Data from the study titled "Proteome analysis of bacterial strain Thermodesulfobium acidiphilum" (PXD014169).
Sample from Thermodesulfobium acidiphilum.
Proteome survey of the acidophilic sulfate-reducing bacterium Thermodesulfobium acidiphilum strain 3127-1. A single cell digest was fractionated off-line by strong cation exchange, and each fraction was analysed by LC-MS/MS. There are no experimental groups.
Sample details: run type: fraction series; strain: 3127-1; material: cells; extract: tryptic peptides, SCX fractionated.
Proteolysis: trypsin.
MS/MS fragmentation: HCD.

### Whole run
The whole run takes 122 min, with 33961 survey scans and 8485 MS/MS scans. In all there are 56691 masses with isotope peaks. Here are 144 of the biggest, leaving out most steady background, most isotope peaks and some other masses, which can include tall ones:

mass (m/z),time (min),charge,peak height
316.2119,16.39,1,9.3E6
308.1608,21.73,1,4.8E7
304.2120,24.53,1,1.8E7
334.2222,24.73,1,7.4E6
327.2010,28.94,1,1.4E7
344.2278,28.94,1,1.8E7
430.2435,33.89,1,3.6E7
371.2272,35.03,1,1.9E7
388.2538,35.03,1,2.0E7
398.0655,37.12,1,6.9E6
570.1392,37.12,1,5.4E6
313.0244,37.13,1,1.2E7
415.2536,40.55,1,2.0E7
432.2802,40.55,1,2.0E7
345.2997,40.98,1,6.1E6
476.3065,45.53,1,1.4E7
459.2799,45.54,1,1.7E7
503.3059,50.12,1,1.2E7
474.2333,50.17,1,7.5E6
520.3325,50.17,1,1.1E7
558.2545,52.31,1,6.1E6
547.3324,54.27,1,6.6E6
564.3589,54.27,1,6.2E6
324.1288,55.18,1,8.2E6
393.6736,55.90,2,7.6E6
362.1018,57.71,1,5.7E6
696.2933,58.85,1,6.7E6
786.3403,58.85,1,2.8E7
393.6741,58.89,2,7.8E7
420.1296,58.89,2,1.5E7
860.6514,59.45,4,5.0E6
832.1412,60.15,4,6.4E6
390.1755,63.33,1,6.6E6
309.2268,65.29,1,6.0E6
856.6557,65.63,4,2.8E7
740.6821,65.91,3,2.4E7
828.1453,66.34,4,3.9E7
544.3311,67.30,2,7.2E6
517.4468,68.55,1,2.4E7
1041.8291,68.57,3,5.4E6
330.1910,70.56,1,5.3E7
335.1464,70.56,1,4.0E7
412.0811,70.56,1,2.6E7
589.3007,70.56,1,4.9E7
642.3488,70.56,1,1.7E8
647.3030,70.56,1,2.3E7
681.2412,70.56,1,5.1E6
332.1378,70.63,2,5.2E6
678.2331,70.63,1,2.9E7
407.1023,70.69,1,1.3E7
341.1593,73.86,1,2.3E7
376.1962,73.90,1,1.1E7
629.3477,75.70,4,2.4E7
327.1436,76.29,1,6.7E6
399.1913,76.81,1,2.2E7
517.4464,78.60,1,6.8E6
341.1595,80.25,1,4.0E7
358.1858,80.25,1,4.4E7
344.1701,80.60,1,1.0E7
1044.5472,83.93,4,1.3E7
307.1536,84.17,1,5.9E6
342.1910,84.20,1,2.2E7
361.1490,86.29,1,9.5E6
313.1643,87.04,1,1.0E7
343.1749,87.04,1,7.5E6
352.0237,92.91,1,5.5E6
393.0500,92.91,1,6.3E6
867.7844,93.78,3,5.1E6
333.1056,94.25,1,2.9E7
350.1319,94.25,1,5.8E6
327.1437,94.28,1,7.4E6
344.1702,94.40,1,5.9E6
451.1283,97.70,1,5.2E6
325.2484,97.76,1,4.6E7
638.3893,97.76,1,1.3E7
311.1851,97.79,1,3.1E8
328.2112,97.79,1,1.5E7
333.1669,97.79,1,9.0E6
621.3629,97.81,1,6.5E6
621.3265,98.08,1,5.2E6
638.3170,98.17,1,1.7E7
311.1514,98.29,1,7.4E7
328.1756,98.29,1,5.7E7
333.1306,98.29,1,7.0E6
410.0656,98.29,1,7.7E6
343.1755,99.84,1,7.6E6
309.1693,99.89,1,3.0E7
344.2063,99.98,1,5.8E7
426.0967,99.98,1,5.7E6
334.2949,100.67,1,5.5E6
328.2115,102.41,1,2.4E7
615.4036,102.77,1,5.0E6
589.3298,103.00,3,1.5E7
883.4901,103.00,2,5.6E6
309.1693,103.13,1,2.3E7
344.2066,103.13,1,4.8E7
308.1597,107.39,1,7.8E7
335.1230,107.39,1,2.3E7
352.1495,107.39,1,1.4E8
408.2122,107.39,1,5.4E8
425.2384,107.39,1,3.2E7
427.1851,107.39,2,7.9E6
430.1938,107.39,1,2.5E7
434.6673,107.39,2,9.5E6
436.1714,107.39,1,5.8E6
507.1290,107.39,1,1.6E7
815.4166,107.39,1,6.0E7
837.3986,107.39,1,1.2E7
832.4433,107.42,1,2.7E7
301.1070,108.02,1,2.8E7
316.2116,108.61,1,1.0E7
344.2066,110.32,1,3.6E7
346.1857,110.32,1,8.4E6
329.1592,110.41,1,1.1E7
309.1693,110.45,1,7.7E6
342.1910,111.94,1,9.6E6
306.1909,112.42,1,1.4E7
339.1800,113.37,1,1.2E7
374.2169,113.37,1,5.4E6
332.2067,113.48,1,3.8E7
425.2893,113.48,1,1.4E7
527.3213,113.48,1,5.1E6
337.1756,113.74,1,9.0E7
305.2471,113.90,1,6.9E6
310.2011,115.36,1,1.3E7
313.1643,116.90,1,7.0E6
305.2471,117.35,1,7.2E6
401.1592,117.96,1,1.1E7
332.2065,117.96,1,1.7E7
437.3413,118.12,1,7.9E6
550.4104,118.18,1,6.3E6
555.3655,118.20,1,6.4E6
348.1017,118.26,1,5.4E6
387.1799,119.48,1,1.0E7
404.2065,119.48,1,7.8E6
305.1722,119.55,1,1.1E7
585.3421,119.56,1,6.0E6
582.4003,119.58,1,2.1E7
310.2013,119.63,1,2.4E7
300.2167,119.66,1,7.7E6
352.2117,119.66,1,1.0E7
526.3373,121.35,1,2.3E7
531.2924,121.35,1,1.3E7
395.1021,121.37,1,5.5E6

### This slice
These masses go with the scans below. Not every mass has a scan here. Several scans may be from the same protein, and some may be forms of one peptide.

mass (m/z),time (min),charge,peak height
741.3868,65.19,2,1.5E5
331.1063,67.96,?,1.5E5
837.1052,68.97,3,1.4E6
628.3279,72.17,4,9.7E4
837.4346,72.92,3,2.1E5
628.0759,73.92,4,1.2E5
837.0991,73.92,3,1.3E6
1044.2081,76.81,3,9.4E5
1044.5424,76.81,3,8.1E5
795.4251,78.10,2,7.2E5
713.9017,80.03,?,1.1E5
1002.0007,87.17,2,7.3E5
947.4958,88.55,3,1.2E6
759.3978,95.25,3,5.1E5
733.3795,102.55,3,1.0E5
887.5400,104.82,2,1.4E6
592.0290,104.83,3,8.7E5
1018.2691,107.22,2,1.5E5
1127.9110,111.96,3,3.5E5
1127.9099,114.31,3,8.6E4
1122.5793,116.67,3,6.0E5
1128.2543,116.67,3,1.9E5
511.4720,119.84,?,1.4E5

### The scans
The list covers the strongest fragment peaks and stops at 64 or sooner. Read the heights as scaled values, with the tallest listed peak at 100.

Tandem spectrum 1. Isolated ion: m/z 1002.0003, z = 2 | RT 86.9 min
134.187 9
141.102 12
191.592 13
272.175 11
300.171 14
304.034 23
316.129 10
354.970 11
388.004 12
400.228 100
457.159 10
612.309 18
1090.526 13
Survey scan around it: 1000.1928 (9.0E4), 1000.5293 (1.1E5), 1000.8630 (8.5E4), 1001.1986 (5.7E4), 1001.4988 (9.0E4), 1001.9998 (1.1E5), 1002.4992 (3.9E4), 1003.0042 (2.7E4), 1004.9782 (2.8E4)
Top hit: IWELADALDSYIPDPQR as its M+1 isotope (prob. 90%)
Identified fragments: a2 (272.175), b2 (300.171), WE internal (316.129), y3 (400.228), y5 (612.309), y9 (1090.526)

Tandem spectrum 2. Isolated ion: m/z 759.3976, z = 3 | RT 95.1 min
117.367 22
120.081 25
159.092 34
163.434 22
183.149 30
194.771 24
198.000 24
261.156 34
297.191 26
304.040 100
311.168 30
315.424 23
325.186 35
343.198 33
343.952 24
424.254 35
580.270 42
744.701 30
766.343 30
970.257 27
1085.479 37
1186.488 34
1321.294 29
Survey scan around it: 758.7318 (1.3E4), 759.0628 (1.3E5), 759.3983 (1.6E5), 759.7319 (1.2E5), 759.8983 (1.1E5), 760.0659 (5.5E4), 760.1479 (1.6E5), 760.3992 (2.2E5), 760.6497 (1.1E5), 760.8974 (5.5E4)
Top hit: VGATIPLPVGALTGDFWFGDNK as its M+1 isotope (prob. 60%)
Identified fragments: F immonium (120.081), W immonium (159.092), y2 (261.156), b4-H2O (311.168), PVGA internal (325.186), GATI internal (343.198), b5-H2O (424.254), y5 (580.270), y6 (766.343), y9 (1085.479)

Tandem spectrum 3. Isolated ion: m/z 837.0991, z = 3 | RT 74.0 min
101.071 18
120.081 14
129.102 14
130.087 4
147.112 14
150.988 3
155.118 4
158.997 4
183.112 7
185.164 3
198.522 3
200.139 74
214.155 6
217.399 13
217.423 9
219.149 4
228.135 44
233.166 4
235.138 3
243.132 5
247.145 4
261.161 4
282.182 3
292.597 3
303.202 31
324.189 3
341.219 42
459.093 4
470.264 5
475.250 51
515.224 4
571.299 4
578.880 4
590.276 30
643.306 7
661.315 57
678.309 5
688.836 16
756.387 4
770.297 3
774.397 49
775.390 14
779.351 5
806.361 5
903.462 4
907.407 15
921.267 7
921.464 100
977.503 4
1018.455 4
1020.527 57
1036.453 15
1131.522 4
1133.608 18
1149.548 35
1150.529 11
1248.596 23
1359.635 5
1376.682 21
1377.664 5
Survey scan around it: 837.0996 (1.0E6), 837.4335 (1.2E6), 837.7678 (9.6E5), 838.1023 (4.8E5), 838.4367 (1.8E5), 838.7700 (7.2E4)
Top hit: NLLETYKDDGVQIVFIAN(deam)GDGVK (prob. 99%)
Identified fragments: Q immonium (101.071), F immonium (120.081), y1-H2O (129.102), y1-NH3 (130.087), y1 (147.112), a2 (200.139), VF-CO internal (219.149), b2 (228.135), FI-CO internal (233.166), LE internal (243.132), VF internal (247.145), FI internal (261.161), y3 (303.202), b3-NH3 (324.189), b3 (341.219), b4 (470.264), y5 (475.250), b5 (571.299), y6 (590.276), y7-H2O (643.306), y7 (661.315), b12++ (688.836), y8-H2O (756.387), y8 (774.397), y9-H2O (903.462), y9 (921.464), b8 (977.503), y10 (1020.527), b10-H2O (1131.522), y11 (1133.608), b10 (1149.548), b11 (1248.596), b12-NH3 (1359.635), b12 (1376.682)

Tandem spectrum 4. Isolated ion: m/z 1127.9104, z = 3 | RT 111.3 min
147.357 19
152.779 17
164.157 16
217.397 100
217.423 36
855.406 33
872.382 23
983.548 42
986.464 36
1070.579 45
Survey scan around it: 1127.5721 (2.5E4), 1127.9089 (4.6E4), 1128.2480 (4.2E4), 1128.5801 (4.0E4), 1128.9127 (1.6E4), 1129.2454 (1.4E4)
Top hit: LPEGVEMVMPGDNINM(ox)LVELISPVAIEEGLR as its M+1 isotope (prob. 40%) or LPEGVEMVM(ox)PGDNINMLVELISPVAIEEGLR as its M+1 isotope (prob. 5%) or LPEGVEM(ox)VMPGDNINMLVELISPVAIEEGLR as its M+1 isotope (prob. 5%)
Identified fragments (best match): y9 (983.548), b9 (986.464), y10 (1070.579)

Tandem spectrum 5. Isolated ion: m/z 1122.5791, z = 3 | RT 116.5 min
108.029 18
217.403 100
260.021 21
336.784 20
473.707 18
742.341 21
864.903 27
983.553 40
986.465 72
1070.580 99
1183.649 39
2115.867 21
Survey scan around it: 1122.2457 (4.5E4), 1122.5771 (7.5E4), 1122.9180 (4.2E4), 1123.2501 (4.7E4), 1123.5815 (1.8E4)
Top hit: LPEGVEMVMPGDNINMLVELISPVAIEEGLR as its M+1 isotope (prob. 60%)
Identified fragments: y9 (983.553), b9 (986.465), y10 (1070.580), y11 (1183.649)

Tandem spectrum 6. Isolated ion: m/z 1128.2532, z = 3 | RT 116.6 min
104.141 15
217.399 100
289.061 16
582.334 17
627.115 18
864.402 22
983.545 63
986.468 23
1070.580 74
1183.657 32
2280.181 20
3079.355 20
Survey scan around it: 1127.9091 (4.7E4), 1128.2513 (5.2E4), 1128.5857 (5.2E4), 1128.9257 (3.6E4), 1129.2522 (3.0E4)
Top hit: LPEGVEMVMPGDNINM(ox)LVELISPVAIEEGLR as its M+2 isotope (prob. 45%) or LPEGVEMVMP(ox)GDNINMLVELISPVAIEEGLR as its M+2 isotope (prob. 5%)
Identified fragments (best match): y9 (983.545), b9 (986.468), y10 (1070.580), y11 (1183.657), y21-H2O (2280.181)

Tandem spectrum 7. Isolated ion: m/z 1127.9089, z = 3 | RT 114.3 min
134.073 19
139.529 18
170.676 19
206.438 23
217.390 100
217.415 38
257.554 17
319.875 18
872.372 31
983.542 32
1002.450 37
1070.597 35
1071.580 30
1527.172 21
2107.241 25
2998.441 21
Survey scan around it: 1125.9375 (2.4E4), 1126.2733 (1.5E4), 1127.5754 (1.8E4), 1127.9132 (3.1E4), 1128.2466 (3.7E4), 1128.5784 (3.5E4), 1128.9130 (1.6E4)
Top hit: LPEGVEMVM(ox)PGDNINMLVELISPVAIEEGLR as its M+1 isotope (prob. 25%) or LPEGVEM(ox)VMPGDNINMLVELISPVAIEEGLR as its M+1 isotope (prob. 25%) or LPEGVEMVMPGDNINM(ox)LVELISPVAIEEGLR as its M+1 isotope (prob. 5%)
Identified fragments (best match): y9 (983.542), b9 (1002.450), y10 (1070.597)

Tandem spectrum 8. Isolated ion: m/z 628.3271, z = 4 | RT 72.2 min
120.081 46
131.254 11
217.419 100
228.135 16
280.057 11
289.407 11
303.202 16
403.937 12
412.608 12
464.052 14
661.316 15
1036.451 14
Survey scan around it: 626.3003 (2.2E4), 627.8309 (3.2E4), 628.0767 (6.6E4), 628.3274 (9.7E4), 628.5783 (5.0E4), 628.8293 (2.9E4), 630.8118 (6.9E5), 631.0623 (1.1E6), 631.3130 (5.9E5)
Top hit: NLLETYKDDGVQIVFIAN(deam)GDGVK as its M+1 isotope (prob. 40%)
Identified fragments: F immonium (120.081), b2 (228.135), y3 (303.202), y7 (661.316)

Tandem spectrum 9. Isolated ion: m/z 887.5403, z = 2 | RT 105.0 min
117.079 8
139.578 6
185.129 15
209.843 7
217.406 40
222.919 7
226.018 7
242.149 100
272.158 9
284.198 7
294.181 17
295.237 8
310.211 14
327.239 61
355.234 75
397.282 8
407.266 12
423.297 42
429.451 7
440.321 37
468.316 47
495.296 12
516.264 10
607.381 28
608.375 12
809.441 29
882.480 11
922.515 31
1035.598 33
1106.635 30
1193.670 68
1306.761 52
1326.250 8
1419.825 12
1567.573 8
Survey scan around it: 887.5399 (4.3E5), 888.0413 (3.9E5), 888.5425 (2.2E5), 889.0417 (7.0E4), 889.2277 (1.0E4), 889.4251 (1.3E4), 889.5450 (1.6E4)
Top hit: LAGLLLSALLSDTVIFK (prob. 99%)
Identified fragments: b2 (185.129), b3 (242.149), LSA internal (272.158), GLL internal (284.198), y2 (294.181), a4 (327.239), b4 (355.234), GLLL internal (397.282), y3 (407.266), a5 (440.321), b5 (468.316), y5 (607.381), y7 (809.441), y8 (922.515), y9 (1035.598), y10 (1106.635), y11 (1193.670), y12 (1306.761), y13 (1419.825)

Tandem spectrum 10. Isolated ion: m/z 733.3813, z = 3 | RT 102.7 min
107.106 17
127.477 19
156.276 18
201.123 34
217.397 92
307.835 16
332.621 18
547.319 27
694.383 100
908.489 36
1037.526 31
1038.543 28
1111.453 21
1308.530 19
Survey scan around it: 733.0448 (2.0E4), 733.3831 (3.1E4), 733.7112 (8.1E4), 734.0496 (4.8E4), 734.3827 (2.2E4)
Top hit: DIDKPFIM(ox)AIEDVFTITGR as its M+1 isotope (prob. 60%)
Identified fragments: a2 (201.123), y5 (547.319), y6 (694.383), y8 (908.489), y9 (1037.526)

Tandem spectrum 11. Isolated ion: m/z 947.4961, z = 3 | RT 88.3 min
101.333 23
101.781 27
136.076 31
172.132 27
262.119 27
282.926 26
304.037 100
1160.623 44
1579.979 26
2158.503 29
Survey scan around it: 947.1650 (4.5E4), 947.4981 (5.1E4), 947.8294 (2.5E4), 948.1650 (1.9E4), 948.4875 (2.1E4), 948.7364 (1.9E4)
Top hit: FNFVNNTPIYILNEPLGSTC(cam)TILAK as its M+1 isotope (prob. 60%)
Identified fragments: Y immonium (136.076), b2 (262.119), y11 (1160.623)

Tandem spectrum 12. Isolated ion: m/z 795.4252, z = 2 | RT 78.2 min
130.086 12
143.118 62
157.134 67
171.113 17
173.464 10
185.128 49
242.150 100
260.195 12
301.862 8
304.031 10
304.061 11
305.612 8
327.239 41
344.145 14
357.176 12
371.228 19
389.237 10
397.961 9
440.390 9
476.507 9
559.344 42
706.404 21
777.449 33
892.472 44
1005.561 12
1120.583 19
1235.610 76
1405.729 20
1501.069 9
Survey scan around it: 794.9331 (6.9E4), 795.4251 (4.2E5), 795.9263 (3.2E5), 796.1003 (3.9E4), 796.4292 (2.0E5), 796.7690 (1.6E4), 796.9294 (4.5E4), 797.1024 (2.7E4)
Top hit: IAGIDDIN(deam)AFGIEIK (prob. 99%)
Identified fragments: y1-NH3 (130.086), GI-CO internal (143.118), a2 (157.134), GI internal (171.113), b2 (185.128), b3 (242.150), y2 (260.195), IDD internal (344.145), AGID internal (357.176), y3-H2O (371.228), y3 (389.237), y5 (559.344), y6 (706.404), y7 (777.449), y8 (892.472), y9 (1005.561), y10 (1120.583), y11 (1235.610), y13 (1405.729)

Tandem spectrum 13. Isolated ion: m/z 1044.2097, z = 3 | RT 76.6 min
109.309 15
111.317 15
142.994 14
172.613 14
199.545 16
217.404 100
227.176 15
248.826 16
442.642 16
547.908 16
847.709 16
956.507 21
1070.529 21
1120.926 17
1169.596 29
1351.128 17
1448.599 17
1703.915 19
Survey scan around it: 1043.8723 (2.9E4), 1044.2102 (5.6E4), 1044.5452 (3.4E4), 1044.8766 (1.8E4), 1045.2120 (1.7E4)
Top hit: ILAAISNNREDYGDITTLVNPDVVEEIR as its M+1 isotope (prob. 60%)
Identified fragments: b2 (227.176), y8 (956.507), y9 (1070.529), y10 (1169.596)

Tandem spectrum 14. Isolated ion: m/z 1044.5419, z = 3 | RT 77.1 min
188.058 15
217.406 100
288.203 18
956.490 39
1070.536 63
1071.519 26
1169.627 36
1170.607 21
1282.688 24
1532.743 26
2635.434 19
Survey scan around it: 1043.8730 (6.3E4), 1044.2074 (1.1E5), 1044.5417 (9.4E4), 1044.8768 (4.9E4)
Top hit: ILAAISNNREDYGDITTLVNPDVVEEIR as its M+2 isotope (prob. 60%)
Identified fragments: y2 (288.203), y8 (956.490), y9 (1070.536), y10 (1169.627), y11 (1282.688), b14 (1532.743)

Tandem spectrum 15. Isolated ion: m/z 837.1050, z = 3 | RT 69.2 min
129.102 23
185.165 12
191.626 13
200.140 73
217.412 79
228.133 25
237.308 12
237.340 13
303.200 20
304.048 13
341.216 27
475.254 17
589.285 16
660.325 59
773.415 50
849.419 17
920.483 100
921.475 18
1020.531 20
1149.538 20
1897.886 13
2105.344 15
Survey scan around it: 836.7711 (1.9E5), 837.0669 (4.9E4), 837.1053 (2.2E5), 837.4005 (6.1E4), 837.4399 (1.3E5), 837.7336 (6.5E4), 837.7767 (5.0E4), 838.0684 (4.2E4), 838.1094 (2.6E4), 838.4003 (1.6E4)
Top hit: NLLETYKDDGVQIVFIANGDGVK as its M+1 isotope (prob. 90%)
Identified fragments: y1-H2O (129.102), a2 (200.140), b2 (228.133), y3 (303.200), b3 (341.216), y5 (475.254), y6 (589.285), y7 (660.325), y8 (773.415), y9 (920.483), b10 (1149.538)

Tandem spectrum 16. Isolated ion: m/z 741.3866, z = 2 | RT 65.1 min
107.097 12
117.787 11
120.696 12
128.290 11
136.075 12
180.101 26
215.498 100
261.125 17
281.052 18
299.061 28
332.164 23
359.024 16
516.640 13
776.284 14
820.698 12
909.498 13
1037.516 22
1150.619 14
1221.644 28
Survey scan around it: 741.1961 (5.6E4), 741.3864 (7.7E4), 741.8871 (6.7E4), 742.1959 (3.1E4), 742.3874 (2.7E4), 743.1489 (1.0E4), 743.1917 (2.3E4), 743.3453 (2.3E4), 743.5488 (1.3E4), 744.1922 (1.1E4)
Top hit: IM(ox)AIEDVFTITGR (prob. 80%)
Identified fragments: b2 (261.125), b3 (332.164), y9 (1037.516), y10 (1150.619), y11 (1221.644)

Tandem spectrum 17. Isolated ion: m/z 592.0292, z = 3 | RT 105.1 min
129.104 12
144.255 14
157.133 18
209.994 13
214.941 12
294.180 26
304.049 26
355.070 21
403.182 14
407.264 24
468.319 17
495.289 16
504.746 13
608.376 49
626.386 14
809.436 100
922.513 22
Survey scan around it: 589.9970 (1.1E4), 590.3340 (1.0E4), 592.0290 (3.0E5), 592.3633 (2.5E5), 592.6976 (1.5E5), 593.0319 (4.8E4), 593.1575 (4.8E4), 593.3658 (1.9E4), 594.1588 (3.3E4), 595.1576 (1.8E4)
The same neutral mass as scan 9, in a different charge state and at about the same time. Shared peaks include that scan's b5, y2, y3, y7 and y8.
Top hit: LAGLLLSALLSDTVIFK (prob. 90%)
Identified fragments: a2 (157.133), y2 (294.180), SDTV internal (403.182), y3 (407.264), b5 (468.319), y7 (809.436), y8 (922.513)

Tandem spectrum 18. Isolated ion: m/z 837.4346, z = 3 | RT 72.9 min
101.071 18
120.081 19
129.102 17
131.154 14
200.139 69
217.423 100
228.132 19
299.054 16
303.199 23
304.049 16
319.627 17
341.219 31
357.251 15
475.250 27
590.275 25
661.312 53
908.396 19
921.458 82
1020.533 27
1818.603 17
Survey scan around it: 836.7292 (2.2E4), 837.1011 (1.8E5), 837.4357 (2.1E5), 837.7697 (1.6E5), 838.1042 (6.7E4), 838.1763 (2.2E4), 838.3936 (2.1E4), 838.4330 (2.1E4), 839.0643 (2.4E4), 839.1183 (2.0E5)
Top hit: NLLETYKDDGVQIVFIAN(deam)GDGVK as its M+1 isotope (prob. 55%)
Identified fragments: Q immonium (101.071), F immonium (120.081), y1-H2O (129.102), a2 (200.139), b2 (228.132), y3 (303.199), b3 (341.219), y5 (475.250), y6 (590.275), y7 (661.312), y9 (921.458), y10 (1020.533)

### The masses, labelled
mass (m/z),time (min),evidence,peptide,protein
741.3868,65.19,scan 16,IM(ox)AIEDVFTITGR (uncertain),"tuf, if the peptide is right"
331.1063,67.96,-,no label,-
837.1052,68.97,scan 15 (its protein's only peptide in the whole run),NLLETYKDDGVQIVFIANGDGVK as its M+1 isotope,Uncharacterized protein (A0A2R4VYG8) (rests on one peptide)
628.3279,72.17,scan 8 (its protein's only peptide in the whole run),NLLETYKDDGVQIVFIAN(deam)GDGVK as its M+1 isotope (only a guess),"Uncharacterized protein (A0A2R4VYG8), if the peptide is right (rests on one peptide)"
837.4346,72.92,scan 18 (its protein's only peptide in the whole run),NLLETYKDDGVQIVFIAN(deam)GDGVK as its M+1 isotope (uncertain),"Uncharacterized protein (A0A2R4VYG8), if the peptide is right (rests on one peptide)"
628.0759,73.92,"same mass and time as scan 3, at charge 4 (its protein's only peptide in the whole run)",NLLETYKDDGVQIVFIAN(deam)GDGVK,Uncharacterized protein (A0A2R4VYG8) (rests on one peptide)
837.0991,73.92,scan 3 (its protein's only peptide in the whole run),NLLETYKDDGVQIVFIAN(deam)GDGVK,Uncharacterized protein (A0A2R4VYG8) (rests on one peptide)
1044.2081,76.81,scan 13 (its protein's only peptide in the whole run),ILAAISNNREDYGDITTLVNPDVVEEIR as its M+1 isotope (uncertain),"Acetate--CoA ligase (A0A2R4W2C3), if the peptide is right (rests on one peptide)"
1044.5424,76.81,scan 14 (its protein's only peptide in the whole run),ILAAISNNREDYGDITTLVNPDVVEEIR as its M+2 isotope (uncertain),"Acetate--CoA ligase (A0A2R4W2C3), if the peptide is right (rests on one peptide)"
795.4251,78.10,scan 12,IAGIDDIN(deam)AFGIEIK,inorganic diphosphatase (A0A2R4VZ52)
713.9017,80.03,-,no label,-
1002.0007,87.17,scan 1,IWELADALDSYIPDPQR as its M+1 isotope,tuf
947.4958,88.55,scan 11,FNFVNNTPIYILNEPLGSTC(cam)TILAK as its M+1 isotope (uncertain),"inorganic diphosphatase (A0A2R4VZ52), if the peptide is right"
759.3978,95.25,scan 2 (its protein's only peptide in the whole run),VGATIPLPVGALTGDFWFGDNK as its M+1 isotope (uncertain),"SLH domain-containing protein (A0A2R4VY95), if the peptide is right (rests on one peptide)"
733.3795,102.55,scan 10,DIDKPFIM(ox)AIEDVFTITGR as its M+1 isotope (uncertain),"tuf, if the peptide is right"
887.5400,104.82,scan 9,LAGLLLSALLSDTVIFK,inorganic diphosphatase (A0A2R4VZ52)
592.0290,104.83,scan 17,LAGLLLSALLSDTVIFK,inorganic diphosphatase (A0A2R4VZ52)
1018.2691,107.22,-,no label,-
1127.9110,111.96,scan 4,LPEGVEMVMPGDNINM(ox)LVELISPVAIEEGLR as its M+1 isotope (only a guess),"tuf, if the peptide is right"
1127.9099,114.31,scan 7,LPEGVEMVM(ox)PGDNINMLVELISPVAIEEGLR as its M+1 isotope (only a guess),"tuf, if the peptide is right"
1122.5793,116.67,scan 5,LPEGVEMVMPGDNINMLVELISPVAIEEGLR as its M+1 isotope (uncertain),"tuf, if the peptide is right"
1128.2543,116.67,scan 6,LPEGVEMVMPGDNINM(ox)LVELISPVAIEEGLR as its M+2 isotope (only a guess),"tuf, if the peptide is right"
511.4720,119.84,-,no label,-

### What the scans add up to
- Scans 9, 12 and 17: 2 peptides of inorganic diphosphatase (TDSAC_0456, A0A2R4VZ52). These scans cover residues 129-145 and 163-177 of its 300 residues. Scan 11 may belong here too.